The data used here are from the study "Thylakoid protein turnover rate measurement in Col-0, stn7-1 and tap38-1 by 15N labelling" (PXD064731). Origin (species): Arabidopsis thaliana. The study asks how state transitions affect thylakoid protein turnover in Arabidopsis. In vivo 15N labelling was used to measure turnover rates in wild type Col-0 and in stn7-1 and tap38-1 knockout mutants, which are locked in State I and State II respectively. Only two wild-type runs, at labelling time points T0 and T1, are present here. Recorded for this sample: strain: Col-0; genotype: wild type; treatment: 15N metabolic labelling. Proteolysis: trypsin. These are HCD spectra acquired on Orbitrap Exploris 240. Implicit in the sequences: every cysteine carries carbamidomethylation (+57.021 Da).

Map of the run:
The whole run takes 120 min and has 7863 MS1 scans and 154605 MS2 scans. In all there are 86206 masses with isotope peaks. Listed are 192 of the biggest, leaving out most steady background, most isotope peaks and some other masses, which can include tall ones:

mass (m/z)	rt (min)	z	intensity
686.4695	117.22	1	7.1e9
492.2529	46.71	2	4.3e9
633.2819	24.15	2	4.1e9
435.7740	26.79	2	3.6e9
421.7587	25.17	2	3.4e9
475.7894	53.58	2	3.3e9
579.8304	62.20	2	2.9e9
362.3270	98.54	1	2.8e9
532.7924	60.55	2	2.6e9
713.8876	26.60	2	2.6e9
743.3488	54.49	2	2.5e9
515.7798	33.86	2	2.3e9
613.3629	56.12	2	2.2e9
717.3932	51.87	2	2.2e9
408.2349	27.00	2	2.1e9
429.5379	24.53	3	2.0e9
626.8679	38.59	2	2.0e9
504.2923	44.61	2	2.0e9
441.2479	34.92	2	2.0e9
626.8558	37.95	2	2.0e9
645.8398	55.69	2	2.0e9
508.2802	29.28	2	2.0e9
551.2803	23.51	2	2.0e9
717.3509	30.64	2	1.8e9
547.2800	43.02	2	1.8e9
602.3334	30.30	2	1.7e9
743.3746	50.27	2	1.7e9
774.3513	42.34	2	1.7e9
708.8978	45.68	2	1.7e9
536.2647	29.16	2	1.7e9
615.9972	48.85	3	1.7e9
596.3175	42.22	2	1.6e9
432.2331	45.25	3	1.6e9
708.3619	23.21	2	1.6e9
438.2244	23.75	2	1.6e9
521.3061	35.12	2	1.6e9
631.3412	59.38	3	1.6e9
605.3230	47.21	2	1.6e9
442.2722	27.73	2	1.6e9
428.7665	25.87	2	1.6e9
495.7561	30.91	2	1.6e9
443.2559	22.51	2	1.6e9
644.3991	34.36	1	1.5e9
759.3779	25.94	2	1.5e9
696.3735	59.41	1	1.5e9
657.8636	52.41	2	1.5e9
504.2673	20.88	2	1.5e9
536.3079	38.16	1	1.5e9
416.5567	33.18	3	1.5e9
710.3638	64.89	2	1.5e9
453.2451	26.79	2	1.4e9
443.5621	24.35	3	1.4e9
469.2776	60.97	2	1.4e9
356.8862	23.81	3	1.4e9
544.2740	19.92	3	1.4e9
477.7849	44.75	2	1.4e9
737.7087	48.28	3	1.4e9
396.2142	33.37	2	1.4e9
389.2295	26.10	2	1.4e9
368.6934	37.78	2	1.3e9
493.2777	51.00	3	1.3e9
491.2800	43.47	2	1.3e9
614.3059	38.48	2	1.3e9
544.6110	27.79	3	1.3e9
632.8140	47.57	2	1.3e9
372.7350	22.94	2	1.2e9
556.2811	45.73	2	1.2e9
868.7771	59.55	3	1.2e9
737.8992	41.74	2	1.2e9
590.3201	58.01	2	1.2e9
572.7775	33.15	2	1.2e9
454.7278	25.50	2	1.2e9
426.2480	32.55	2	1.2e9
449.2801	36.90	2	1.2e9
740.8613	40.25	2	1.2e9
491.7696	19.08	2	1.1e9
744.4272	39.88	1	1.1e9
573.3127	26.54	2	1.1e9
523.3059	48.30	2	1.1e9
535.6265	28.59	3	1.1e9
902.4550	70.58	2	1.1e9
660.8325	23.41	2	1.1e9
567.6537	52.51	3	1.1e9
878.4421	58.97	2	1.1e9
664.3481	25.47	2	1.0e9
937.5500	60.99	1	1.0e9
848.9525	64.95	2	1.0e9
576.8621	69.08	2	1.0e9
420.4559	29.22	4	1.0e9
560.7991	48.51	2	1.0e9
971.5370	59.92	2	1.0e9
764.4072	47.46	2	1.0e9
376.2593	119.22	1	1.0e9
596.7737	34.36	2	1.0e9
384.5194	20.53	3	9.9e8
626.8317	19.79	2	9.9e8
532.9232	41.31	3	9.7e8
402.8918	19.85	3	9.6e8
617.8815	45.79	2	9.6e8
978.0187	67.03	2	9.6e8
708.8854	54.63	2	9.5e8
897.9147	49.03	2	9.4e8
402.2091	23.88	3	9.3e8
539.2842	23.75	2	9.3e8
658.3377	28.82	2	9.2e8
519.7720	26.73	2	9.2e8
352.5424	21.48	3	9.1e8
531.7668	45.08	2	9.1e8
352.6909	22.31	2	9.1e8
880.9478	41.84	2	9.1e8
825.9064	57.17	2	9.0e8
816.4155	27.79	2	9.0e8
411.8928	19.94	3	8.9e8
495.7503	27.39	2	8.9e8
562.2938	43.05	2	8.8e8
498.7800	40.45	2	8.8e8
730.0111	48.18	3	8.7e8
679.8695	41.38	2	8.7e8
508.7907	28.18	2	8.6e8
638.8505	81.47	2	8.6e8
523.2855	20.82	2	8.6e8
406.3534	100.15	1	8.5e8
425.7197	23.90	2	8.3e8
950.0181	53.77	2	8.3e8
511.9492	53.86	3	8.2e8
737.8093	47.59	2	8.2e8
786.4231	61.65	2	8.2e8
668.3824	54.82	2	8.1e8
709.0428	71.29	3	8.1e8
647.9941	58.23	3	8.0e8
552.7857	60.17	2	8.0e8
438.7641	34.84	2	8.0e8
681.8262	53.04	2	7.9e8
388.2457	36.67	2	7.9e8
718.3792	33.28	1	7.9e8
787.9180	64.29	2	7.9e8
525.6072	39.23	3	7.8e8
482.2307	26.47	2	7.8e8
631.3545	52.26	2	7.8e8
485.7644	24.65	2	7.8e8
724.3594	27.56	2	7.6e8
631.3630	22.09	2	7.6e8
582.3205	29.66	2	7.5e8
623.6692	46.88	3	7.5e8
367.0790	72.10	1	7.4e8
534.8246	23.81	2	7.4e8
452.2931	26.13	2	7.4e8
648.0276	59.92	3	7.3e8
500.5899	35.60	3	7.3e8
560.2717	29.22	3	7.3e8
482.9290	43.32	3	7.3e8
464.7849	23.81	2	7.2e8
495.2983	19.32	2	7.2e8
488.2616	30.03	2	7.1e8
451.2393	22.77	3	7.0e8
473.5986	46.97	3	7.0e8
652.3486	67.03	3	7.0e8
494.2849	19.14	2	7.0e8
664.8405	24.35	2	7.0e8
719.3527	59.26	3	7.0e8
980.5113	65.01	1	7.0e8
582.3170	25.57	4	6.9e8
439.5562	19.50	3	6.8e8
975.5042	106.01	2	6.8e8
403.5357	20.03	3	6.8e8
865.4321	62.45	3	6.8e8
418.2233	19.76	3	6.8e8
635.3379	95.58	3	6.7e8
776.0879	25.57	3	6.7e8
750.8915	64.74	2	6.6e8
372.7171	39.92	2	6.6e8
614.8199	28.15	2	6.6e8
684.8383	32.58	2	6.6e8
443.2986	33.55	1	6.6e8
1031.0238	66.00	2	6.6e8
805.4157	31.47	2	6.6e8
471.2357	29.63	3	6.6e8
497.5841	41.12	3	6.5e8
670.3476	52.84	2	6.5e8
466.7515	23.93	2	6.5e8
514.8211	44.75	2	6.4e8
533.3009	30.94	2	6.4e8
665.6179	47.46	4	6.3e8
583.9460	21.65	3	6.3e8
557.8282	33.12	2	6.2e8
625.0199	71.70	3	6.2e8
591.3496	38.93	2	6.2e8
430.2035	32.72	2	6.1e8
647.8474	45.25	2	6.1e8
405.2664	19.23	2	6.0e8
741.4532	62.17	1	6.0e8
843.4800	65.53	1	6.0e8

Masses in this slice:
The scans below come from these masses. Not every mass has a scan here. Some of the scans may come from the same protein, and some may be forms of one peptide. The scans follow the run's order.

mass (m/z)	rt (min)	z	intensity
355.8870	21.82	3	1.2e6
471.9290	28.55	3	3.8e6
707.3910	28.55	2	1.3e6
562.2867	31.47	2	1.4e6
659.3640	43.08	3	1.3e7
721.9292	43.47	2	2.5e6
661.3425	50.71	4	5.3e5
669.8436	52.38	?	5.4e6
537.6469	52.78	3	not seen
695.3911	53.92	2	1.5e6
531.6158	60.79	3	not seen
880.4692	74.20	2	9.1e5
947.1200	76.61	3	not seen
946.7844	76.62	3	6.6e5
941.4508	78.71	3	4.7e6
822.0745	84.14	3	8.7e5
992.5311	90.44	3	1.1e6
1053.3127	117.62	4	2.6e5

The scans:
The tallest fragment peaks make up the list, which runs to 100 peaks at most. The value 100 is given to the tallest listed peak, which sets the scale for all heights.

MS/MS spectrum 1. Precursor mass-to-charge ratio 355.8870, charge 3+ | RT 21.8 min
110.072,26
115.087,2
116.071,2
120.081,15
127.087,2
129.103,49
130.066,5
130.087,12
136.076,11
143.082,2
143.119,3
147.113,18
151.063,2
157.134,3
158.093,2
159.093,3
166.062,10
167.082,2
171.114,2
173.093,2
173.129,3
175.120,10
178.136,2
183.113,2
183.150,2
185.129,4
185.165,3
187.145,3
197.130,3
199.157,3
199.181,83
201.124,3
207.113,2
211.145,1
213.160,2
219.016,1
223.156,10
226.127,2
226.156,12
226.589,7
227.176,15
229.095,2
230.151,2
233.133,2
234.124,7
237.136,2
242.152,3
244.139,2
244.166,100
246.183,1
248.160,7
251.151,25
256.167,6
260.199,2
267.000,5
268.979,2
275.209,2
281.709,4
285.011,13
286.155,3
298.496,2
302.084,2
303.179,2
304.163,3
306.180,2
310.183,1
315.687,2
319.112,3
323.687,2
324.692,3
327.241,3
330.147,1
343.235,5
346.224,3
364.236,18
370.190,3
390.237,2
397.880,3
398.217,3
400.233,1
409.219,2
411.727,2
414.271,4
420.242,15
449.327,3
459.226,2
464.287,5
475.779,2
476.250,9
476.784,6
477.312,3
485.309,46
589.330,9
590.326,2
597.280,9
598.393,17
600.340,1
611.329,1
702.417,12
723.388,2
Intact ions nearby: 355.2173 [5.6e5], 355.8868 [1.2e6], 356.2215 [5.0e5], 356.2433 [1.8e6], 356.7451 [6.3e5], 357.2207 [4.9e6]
Best hit: LLHIINNTK
Chance of being right: 95%
Alternative assignments: LHLLNNLTK - 5%
The evidence is split between these peptides.
What each peak is under the best match: Imm-H (110.072); y2-NH3²⁺ (116.071); y1-H2O (129.103); y1-NH3 (130.087); y1 (147.113); y3-NH3²⁺ (173.093); a2 (199.181); b2 (227.176); y2-H2O (230.151); y2 (248.160); b3-H2O (346.224); b3 (364.236); y7-NH3²⁺ (411.727); y7²⁺ (420.242); y4-NH3 (459.226); y4 (476.250); y8²⁺ (476.784); y5 (589.330); y6 (702.417)

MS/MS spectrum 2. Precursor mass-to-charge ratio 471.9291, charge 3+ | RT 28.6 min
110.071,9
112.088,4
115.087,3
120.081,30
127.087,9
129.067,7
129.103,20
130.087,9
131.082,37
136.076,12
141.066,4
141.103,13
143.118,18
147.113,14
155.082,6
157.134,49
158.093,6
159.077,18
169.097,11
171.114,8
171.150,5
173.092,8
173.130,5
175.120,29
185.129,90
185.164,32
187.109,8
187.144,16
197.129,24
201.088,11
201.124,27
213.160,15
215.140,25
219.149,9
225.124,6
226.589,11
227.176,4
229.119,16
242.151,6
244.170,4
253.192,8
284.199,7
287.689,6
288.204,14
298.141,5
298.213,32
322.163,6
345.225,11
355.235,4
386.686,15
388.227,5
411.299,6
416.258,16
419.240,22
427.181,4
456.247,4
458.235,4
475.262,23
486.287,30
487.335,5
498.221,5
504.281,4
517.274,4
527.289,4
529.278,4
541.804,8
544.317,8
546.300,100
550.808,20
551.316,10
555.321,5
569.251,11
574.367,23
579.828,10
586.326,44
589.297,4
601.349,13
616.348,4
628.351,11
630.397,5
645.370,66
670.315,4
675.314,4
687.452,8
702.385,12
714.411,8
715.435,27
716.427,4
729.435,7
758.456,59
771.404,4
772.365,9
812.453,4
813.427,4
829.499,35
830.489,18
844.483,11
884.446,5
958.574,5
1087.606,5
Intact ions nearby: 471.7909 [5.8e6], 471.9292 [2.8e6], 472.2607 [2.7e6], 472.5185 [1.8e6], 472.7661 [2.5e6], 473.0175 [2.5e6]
Best hit: ELAETRPLSELR
Chance of being right: 90%
What each peak is: Imm-R-NH3 (112.088); y1-NH3 (158.093); y1 (175.120); a2 (215.140); b2-H2O (225.124); y2 (288.204); y8²⁺ (486.287); y4 (504.281); y9-H2O²⁺ (541.804); y9²⁺ (550.808); y10²⁺ (586.326); y6 (714.411)

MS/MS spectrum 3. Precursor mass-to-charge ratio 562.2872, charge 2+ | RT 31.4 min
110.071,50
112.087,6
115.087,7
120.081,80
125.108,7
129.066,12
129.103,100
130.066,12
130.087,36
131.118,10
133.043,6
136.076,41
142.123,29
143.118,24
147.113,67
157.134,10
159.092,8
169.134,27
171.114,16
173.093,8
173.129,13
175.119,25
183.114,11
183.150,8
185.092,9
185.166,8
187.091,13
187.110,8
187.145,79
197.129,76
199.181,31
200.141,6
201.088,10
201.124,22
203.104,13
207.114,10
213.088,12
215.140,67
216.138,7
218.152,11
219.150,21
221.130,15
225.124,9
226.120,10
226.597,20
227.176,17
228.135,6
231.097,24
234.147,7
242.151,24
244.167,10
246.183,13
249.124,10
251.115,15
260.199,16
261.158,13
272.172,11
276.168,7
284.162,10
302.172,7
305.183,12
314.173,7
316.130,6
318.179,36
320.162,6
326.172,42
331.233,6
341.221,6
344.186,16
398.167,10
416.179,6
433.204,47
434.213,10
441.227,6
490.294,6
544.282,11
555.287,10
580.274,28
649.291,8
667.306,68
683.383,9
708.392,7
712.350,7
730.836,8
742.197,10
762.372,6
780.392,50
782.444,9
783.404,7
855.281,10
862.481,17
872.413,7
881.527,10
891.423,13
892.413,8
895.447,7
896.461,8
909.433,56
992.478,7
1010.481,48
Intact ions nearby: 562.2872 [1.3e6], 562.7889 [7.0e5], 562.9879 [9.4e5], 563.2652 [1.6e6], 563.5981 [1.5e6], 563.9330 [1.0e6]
Best hit: ITEISFN(deam)GNK
Chance of being right: 99%
What each peak is: Imm-F (120.081); y1-H2O (129.103); y1-NH3 (130.087); y1 (147.113); IS-CO internal (173.129); IS-H2O internal (183.114); a2 (187.145); b2-H2O (197.129); IS internal (201.124); TE-CO internal (203.104); TE-H2O internal (213.088); b2 (215.140); TE internal (231.097); y2 (261.158); y3 (318.179); b3-H2O (326.172); b3 (344.186); y4-NH3 (416.179); y4 (433.204); y5 (580.274); y6-H2O (649.291); y6 (667.306); y7 (780.392); y8-H2O (891.423); y8-NH3 (892.413); y8 (909.433); y9-H2O (992.478); y9 (1010.481)

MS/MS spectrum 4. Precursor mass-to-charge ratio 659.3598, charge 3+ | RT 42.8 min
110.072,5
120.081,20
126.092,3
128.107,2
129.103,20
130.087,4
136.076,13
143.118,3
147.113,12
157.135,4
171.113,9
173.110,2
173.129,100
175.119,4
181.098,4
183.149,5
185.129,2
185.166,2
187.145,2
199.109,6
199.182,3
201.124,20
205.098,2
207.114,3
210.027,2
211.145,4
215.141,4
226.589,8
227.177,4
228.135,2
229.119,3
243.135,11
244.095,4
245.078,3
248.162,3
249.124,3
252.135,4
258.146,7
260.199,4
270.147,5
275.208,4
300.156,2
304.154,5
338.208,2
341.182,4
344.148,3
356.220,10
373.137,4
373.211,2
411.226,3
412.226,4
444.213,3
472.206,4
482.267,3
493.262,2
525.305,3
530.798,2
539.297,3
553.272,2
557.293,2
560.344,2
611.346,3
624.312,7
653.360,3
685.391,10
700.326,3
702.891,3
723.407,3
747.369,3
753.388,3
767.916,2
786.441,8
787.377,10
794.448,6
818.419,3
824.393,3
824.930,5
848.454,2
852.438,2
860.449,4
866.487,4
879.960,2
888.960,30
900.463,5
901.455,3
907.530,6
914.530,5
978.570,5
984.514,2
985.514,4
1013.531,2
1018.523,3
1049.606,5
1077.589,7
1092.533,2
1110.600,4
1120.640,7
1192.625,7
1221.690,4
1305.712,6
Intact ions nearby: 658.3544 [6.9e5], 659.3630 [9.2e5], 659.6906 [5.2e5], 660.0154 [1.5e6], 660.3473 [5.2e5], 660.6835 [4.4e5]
Best hit: GKEHSTILPLLYAQYSR
Chance of being right: 90%
What each peak is: Imm-H (110.072); Imm-Y (136.076); y1 (175.119); b9²⁺ (482.267); y4 (553.272); y5 (624.312); parent-H2O³⁺ (653.360); b7 (753.388); b14-NH3²⁺ (767.916); y6 (787.377); b8-H2O (848.454); b8 (866.487); y7 (900.463); y8 (1013.531); y9 (1110.600)
Probably mixed in: SLGADEVLDYKTPEGAALK, charge 3, m/z 659.68; its peaks: y1 (147.113); b2 (201.124); b3 (258.146); y2 (260.199); b5 (444.213); y7 (685.391); y8 (786.441); y9 (914.530); y10 (1077.589); y11 (1192.625); y12 (1305.712)

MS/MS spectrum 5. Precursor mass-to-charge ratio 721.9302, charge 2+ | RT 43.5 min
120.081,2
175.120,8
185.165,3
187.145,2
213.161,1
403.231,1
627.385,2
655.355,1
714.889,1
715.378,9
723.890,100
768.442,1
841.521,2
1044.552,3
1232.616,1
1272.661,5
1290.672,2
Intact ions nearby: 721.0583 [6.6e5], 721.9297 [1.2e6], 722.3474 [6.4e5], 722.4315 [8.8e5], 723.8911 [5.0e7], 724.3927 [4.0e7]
Best hit: TLSSTVVAEPVVIK
Chance of being right: 60%
What each peak is: a2 (187.145)

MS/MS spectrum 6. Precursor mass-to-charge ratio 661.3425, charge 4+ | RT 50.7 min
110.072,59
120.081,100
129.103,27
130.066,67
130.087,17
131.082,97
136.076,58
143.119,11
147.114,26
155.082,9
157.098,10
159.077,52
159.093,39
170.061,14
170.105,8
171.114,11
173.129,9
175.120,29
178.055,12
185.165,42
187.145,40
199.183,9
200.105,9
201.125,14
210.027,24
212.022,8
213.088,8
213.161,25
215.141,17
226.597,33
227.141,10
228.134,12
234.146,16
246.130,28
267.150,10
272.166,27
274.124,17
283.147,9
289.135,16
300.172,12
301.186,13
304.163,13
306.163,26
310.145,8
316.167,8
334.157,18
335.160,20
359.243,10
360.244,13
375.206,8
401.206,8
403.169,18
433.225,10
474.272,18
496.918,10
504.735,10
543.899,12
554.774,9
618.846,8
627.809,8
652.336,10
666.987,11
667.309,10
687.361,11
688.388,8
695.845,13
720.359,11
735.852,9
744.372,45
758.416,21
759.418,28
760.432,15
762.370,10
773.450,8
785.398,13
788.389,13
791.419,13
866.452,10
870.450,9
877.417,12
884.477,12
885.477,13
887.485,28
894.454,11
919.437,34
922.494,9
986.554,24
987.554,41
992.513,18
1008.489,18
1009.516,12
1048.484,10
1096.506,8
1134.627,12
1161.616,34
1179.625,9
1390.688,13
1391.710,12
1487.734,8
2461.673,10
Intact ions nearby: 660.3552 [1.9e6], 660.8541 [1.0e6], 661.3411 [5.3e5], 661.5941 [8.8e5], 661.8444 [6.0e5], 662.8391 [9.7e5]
Best hit: SALVLTHAQFSPPDGLNYNHFVSK
Chance of being right: 90%
What each peak is: Imm-H (110.072); Imm-F (120.081); y1-H2O (129.103); y1-NH3 (130.087); a2 (131.082); Imm-Y (136.076); y1 (147.114); b2 (159.077); y2 (234.146); b3 (272.166); y5-H2O²⁺ (300.172); y12²⁺ (695.845); y19³⁺ (720.359); y13-NH3²⁺ (735.852); y13²⁺ (744.372); b17-NH3²⁺ (866.452); y7-NH3 (877.417); y7 (894.454); y8 (1008.489); y12 (1390.688); y13 (1487.734)

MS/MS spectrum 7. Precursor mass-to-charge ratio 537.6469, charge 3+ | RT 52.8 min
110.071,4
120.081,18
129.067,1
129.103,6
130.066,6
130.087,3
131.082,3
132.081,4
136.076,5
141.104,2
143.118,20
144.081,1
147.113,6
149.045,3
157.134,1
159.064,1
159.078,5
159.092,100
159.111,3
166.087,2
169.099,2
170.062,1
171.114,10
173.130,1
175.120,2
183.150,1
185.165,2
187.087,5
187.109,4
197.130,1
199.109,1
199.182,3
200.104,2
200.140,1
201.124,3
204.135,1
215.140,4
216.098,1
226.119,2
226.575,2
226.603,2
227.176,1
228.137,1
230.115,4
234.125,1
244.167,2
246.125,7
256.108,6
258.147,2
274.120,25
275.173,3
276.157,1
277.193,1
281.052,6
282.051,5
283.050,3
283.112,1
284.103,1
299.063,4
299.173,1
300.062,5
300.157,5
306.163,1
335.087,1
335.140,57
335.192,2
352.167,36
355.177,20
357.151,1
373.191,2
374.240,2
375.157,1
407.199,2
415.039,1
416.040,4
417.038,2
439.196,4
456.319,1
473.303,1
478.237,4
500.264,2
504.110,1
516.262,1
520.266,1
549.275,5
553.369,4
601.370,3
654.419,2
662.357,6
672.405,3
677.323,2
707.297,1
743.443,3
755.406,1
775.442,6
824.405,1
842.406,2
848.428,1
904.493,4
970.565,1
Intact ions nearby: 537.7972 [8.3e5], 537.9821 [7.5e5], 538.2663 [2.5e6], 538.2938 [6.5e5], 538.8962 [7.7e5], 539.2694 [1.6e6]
Best hit: SAAVAGALGGLAAGAVVAGK
Chance of being right: 90%
What each peak is: y1-H2O (129.103); y1-NH3 (130.087); a2 (131.082); y1 (147.113); b2 (159.078); y2-NH3 (187.109); y2 (204.135); b3 (230.115); y3-NH3 (258.147); y3 (275.173); y4 (374.240); y7 (601.370); y8 (672.405); y9 (743.443); b10 (755.406); y12 (970.565)
Probably mixed in: GLEILAAMEK, charge 2, m/z 537.80; its peaks: b2 (171.114); y2 (276.157); b3 (300.157); y3 (407.199); y4 (478.237); y5 (549.275); y6 (662.357); y7 (775.442)

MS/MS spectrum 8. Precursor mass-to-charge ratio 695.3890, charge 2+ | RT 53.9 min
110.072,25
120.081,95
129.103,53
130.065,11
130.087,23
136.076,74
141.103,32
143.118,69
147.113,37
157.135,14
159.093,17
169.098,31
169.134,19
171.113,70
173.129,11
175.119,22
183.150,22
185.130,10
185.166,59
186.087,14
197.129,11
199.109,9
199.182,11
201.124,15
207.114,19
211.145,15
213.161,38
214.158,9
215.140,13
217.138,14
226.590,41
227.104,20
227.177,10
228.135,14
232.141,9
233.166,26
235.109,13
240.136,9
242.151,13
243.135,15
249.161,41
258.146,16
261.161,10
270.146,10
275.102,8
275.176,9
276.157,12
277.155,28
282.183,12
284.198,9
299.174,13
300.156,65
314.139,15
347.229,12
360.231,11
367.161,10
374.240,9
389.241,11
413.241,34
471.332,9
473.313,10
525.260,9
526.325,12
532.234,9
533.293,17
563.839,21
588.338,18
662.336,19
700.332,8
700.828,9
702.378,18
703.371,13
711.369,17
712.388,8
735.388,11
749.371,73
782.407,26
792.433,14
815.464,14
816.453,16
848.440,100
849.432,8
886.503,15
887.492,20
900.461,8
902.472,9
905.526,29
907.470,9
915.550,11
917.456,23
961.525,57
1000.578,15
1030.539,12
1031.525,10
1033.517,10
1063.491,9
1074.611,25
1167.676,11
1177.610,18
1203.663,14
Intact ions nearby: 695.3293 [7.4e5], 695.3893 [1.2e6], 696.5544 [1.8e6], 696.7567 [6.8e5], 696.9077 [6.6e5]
Best hit: IVFLDDDVVVQK
Chance of being right: 98%
What each peak is: Imm-F (120.081); y1-H2O (129.103); y1-NH3 (130.087); y1 (147.113); a2 (185.166); b2 (213.161); y2-NH3 (258.146); y2 (275.176); b3 (360.231); y3 (374.240); b4 (473.313); b5 (588.338); b6 (703.371); b8 (917.456); y9 (1030.539); y10 (1177.610)
Probably mixed in: GVVLTHANLIANVAGSSFSVK, charge 3, m/z 695.39; its peaks: y7 (711.369); y8 (782.407); b8 (792.433); b9 (905.526)

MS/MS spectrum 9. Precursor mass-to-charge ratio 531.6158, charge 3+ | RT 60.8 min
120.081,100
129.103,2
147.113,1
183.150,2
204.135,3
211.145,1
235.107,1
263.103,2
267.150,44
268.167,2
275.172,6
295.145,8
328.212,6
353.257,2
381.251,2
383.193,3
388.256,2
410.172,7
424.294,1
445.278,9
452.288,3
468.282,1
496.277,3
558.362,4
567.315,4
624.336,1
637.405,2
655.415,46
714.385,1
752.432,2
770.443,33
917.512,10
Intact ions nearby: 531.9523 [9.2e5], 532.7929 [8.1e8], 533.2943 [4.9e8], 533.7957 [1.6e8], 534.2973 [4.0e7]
Best hit: VLGVSEGASFDEILR picked at isotope +1
Chance of being right: 55%
What each peak is: Imm-F (120.081); b6-H2O (567.315); b7-H2O (624.336)

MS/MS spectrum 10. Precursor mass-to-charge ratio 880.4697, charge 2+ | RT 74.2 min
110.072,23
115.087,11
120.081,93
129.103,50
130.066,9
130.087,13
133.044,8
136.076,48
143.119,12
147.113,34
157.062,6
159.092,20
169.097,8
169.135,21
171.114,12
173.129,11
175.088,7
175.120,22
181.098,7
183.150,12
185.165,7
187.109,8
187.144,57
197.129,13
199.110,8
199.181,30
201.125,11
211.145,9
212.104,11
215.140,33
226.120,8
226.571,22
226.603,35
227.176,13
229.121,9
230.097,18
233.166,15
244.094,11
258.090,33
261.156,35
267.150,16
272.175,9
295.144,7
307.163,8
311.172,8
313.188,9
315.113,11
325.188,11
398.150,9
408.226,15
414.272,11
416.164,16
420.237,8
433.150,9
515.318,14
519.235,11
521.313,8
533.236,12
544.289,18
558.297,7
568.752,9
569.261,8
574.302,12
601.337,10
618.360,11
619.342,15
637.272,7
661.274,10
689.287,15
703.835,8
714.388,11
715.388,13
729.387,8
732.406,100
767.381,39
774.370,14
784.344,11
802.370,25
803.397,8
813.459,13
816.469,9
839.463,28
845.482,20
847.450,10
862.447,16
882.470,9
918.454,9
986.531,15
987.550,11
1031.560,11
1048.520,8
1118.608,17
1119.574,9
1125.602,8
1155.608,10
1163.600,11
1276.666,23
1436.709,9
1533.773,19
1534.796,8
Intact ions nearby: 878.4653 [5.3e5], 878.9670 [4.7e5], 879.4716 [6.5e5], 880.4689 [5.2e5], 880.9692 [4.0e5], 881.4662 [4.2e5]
Best hit: ILPCGTSWIPNLFNK
Chance of being right: 99%
What each peak is: Imm-F (120.081); y1-H2O (129.103); y1-NH3 (130.087); Imm-C(cam) (133.044); y1 (147.113); Imm-W (159.092); a2 (199.181); b2 (227.176); y2 (261.156); PCG internal (315.113); IPN internal (325.188); y3 (408.226); PCGT internal (416.164); y4 (521.313); y6-NH3 (715.388); y6 (732.406); y13²⁺ (767.381); y7 (845.482); y8 (1031.560); y9 (1118.608); y11 (1276.666); y12 (1436.709); y13 (1533.773)

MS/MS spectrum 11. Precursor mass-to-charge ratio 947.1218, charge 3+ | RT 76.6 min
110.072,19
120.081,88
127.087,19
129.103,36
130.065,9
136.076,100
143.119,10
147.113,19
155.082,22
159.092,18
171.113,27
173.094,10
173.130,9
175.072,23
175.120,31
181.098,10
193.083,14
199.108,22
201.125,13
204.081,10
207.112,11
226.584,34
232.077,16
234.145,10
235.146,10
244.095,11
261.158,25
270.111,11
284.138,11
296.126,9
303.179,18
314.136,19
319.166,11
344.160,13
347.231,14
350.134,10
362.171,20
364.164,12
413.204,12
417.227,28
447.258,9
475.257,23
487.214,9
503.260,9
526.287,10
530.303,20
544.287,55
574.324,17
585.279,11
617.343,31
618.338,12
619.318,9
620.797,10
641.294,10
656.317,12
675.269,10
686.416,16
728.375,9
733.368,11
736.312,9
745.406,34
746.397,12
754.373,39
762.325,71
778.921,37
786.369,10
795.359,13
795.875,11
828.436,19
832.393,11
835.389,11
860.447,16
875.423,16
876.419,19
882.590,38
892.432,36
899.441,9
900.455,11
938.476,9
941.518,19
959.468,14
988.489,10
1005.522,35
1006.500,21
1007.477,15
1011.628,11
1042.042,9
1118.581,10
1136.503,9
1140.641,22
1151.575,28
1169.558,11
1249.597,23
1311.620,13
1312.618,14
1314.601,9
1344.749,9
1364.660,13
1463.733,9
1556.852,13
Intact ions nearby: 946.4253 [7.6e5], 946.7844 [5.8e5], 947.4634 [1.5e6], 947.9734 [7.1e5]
Best hit: KDDPNAISQAEAAYDMLLM(ox)QSLNQR picked at isotope +1
Chance of being right: 99%
What each peak is: Imm-Y (136.076); y1 (175.120); y2 (303.179); AYD internal (350.134); y3 (417.227); y8²⁺ (503.260); y4 (530.303); b11²⁺ (585.279); y5 (617.343); b12²⁺ (620.797); b6 (641.294); b13²⁺ (656.317); y6-NH3 (728.375); y6 (745.406); b7 (754.373); b15²⁺ (795.359); y7-CH4SO (828.436); y14²⁺ (835.389); y7 (892.432); y8-CH4SO (941.518); y8-NH3 (988.489); y8 (1005.522); y9 (1118.581); b11 (1169.558); b13 (1311.620); b13 M+1 (1312.618); y11 (1364.660); y12-CH4SO (1463.733)

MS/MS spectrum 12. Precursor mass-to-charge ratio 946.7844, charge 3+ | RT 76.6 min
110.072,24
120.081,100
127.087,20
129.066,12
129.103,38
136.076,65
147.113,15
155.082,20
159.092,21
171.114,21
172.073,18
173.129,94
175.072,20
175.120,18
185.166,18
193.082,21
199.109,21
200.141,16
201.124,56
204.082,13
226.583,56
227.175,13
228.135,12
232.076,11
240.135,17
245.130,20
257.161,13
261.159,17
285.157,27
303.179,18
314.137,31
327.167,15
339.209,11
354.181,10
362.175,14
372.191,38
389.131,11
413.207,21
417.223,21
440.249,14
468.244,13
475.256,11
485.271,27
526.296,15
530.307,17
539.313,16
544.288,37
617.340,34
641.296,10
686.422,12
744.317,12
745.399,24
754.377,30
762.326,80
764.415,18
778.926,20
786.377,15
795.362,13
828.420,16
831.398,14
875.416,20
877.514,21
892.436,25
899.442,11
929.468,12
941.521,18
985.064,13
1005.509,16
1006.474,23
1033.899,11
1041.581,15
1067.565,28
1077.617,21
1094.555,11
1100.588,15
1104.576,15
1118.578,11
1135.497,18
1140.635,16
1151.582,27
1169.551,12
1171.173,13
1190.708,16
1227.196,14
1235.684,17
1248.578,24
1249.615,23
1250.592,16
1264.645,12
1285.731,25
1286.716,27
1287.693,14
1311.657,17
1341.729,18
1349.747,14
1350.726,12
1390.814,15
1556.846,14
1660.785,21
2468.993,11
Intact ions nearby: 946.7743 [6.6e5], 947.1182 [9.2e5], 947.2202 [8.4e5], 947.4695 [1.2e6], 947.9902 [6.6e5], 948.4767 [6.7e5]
Best hit: KDDPNAISQAEAAYDMLLM(ox)QSLNQR
Chance of being right: 99%
What each peak is: Imm-Y (136.076); y1 (175.120); y2 (303.179); y3 (417.223); y4 (530.307); y5 (617.340); b6 (641.296); y6 (745.399); b7 (754.377); b15²⁺ (795.362); y7-NH3 (875.416); y7 (892.436); y8-CH4SO (941.521); y9-H2O (1100.588); b11 (1169.551)
Probably mixed in: ACPTDVLEMIPWDGCK, charge 2, m/z 946.43; its peaks: y1 (147.113); b2 (232.076); y6 (762.326); y9 (1135.497); y10 (1248.578); y14 (1660.785)

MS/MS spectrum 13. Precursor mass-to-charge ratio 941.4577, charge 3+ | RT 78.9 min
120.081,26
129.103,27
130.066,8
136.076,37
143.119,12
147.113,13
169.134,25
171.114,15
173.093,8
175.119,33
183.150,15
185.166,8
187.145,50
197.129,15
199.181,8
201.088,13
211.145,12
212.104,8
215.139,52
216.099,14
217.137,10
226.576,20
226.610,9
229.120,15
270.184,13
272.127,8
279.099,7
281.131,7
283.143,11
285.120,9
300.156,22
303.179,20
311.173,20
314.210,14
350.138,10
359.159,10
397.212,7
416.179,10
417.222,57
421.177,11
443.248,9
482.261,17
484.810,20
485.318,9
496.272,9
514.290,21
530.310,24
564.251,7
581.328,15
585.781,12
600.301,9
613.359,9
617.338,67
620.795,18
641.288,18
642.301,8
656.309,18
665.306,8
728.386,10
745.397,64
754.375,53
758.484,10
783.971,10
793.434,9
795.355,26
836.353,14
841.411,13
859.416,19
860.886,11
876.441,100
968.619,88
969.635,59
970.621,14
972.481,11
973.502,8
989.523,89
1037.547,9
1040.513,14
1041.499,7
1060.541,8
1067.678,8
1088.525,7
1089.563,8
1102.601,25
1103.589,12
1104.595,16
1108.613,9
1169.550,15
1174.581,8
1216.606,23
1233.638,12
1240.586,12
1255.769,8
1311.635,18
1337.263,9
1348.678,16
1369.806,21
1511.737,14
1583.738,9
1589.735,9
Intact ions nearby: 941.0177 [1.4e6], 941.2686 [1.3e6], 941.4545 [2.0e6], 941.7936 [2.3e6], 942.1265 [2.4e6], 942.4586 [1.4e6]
Against scan 12, the neutral mass is about 15.98 Da lighter. Recurring here: scan 12's b11, b15²⁺, y1, y2, y3, y4, y5 and y6. Moved by the same mass: scan 12's y7 to 876.441.
Best hit: KDDPNAISQAEAAYDMLLMQSLNQR
Chance of being right: 99%
What each peak is: Imm-Y (136.076); AE-CO internal (173.093); y1 (175.119); AE internal (201.088); PN internal (212.104); SQ internal (216.099); AEA internal (272.127); YD internal (279.099); PNA internal (283.143); y2 (303.179); AYD internal (350.138); b3 (359.159); SQAE internal (416.179); y3 (417.222); y4 (530.310); y5-NH3 (600.301); y5 (617.338); b12²⁺ (620.795); b6 (641.288); b13²⁺ (656.309); y6 (745.397); b7 (754.375); b15²⁺ (795.355); b8 (841.411); y7-NH3 (859.416); b16²⁺ (860.886); y7 (876.441); y8-NH3 (972.481); y8 (989.523); b10 (1040.513); y9 (1102.601); b11 (1169.550); y10-NH3 (1216.606); y10 (1233.638); b12 (1240.586); b13 (1311.635); y11 (1348.678); y12 (1511.737); b15 (1589.735)

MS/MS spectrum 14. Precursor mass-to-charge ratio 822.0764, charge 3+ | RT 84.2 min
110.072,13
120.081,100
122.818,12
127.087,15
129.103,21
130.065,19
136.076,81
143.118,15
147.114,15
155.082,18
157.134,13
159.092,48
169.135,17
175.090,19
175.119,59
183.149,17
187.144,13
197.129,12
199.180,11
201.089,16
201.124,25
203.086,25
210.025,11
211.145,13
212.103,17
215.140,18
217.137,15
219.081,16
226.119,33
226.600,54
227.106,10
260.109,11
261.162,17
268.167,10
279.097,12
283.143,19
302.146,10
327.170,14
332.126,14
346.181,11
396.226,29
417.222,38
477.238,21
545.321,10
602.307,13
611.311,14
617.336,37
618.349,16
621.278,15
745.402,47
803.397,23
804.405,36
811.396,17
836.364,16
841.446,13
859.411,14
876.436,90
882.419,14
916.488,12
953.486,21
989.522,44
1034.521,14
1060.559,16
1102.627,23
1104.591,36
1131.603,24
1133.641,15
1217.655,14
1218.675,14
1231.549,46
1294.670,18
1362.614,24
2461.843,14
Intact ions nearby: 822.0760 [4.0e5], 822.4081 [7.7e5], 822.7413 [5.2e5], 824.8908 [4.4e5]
Against scan 13, the neutral mass is about 358.14 Da lighter. The peaks in common include scan 13's y1, y3, y5, y6, y7 and y8. Moved by the same mass: that scan's b6 to 283.143 (b3 here), b7 to 396.226 (b4 here), b11 to 811.396 (b8 here), b13 to 953.486 (b10 here).
Best hit: PNAISQAEAAYDMLLMQSLNQR
Chance of being right: 99%
What each peak is: Imm-Y (136.076); y1 (175.119); b2 (212.103); b3 (283.143); b4 (396.226); y3 (417.222); b6 (611.311); y5 (617.336); y6 (745.402); b8 (811.396); y7-NH3 (859.411); y7 (876.436); b9 (882.419); b10 (953.486); y8 (989.522); b12 (1231.549); b13 (1362.614)

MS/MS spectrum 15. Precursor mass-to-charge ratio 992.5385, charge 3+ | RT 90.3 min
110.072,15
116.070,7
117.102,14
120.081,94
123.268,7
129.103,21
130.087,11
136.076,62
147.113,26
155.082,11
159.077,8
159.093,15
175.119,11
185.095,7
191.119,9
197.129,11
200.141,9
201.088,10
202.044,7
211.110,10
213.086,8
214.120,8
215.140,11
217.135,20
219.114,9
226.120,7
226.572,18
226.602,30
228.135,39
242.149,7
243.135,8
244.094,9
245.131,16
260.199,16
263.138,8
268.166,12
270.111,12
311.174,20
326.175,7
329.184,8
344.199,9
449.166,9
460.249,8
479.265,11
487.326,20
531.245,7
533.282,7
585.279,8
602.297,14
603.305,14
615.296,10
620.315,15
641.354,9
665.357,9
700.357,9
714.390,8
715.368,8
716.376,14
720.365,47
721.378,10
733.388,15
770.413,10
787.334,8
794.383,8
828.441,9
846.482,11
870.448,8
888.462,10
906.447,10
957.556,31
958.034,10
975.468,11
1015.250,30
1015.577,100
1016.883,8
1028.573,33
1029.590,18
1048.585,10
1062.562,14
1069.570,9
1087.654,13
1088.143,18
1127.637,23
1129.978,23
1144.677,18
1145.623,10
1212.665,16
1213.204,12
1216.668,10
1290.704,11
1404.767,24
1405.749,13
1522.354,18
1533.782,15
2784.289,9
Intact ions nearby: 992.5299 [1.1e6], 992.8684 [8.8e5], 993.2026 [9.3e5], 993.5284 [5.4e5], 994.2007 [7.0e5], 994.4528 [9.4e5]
Best hit: SGFTLNIIDTPGLIEGGYVNDQAINIIK
Chance of being right: 90%
What each peak is: Imm-F (120.081); y1-H2O (129.103); y1-NH3 (130.087); Imm-Y (136.076); y1 (147.113); EGG internal (244.094); y2 (260.199); PGL internal (268.166); TLN-H2O internal (311.174); TLN internal (329.184); y4 (487.326); b6-H2O (602.297); b6 (620.315); y12-H2O²⁺ (665.357); b7-H2O (715.368); b7 (733.388); b8 (846.482); y9 (1028.573); b10 (1062.562); y10 (1127.637); y11 (1290.704); y13 (1404.767); y14 (1533.782)

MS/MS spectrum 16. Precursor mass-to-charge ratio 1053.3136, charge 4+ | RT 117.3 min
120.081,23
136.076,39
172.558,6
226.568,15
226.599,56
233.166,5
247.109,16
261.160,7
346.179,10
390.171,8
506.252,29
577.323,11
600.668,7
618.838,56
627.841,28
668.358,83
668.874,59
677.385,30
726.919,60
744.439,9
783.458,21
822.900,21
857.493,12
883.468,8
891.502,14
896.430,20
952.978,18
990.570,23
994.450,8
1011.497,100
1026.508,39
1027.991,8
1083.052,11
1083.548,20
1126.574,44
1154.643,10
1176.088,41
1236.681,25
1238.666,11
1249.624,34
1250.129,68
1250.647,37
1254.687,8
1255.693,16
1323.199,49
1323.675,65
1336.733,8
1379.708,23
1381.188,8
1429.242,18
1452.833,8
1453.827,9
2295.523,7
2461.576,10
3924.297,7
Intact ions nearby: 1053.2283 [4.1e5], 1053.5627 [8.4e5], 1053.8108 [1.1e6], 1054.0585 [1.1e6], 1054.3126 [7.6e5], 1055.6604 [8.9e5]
Best hit: VIKPDADAQNIASSTEREELSLIYIEFLGIFGDVKSIK picked at isotope +1
Chance of being right: 45%
Alternative assignments: VIKPDADAQN(deam)IASSTEREELSLIYIEFLGIFGDVKSIK - 10%
Deamidation and a 13C precursor both add about 1 Da.
What each peak is under the best match: Imm-F (120.081); Imm-Y (136.076); b12²⁺ (618.838); y13²⁺ (726.919); y14²⁺ (783.458); b19²⁺ (1027.991); b22-NH3²⁺ (1176.088); b12 (1236.681); b13 (1323.675); y13 (1452.833); y13 M+1 (1453.827)

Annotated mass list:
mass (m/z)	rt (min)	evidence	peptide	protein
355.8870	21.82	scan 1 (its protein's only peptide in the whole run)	LLHIINNTK	NAD(P)-binding Rossmann-fold superfamily protein (A0A1P8B7H4) (rests on one peptide)
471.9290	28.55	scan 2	ELAETRPLSELR	PRP39-1
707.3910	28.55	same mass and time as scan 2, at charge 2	ELAETRPLSELR	PRP39-1
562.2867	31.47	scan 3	ITEISFN(deam)GNK	TOC34
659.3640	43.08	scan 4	GKEHSTILPLLYAQYSR	PRP39-1
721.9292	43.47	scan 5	TLSSTVVAEPVVIK (uncertain)	F7A10.9, if the peptide is right
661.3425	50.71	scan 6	SALVLTHAQFSPPDGLNYNHFVSK	TOC34
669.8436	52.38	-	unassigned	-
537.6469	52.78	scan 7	SAAVAGALGGLAAGAVVAGK	TIM23-2
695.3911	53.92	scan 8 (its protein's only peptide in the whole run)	IVFLDDDVVVQK	GAUT11 (rests on one peptide)
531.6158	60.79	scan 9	VLGVSEGASFDEILR picked at isotope +1 (uncertain)	Protein CHAPERONE-LIKE PROTEIN OF POR1, chloroplastic (A0A654EUN3), if the peptide is right
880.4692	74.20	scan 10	ILPCGTSWIPNLFNK	TOC34
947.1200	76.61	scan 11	KDDPNAISQAEAAYDMLLM(ox)QSLNQR picked at isotope +1	Protein CHAPERONE-LIKE PROTEIN OF POR1, chloroplastic (A0A654EUN3)
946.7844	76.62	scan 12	KDDPNAISQAEAAYDMLLM(ox)QSLNQR	Protein CHAPERONE-LIKE PROTEIN OF POR1, chloroplastic (A0A654EUN3)
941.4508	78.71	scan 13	KDDPNAISQAEAAYDMLLMQSLNQR	Protein CHAPERONE-LIKE PROTEIN OF POR1, chloroplastic (A0A654EUN3)
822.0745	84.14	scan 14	PNAISQAEAAYDMLLMQSLNQR	Protein CHAPERONE-LIKE PROTEIN OF POR1, chloroplastic (A0A654EUN3)
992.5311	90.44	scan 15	SGFTLNIIDTPGLIEGGYVNDQAINIIK	TOC34
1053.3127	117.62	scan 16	VIKPDADAQNIASSTEREELSLIYIEFLGIFGDVKSIK picked at isotope +1 (only a guess)	PRP39-1, if the peptide is right

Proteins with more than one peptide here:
- Scans 2 and 4: 2 peptides of Pre-mRNA-processing factor 39-1 (PRP39-1, Q93ZR3). These scans cover residues 251-262 and 497-513 of its 768 residues. Scan 16 may belong here too.
- Scans 3, 6, 10 and 15: 4 peptides of Translocase of chloroplast 34, chloroplastic (TOC34, Q38906). These scans cover residues 84-111, 156-179 and 224-248 of its 313 residues.
- Scans 11, 12, 13 and 14: 2 peptides of Protein CHAPERONE-LIKE PROTEIN OF POR1, chloroplastic (AN1_LOCUS8468, A0A654EUN3). These scans cover residues 104-128 of its 287 residues. Scan 9 may belong here too.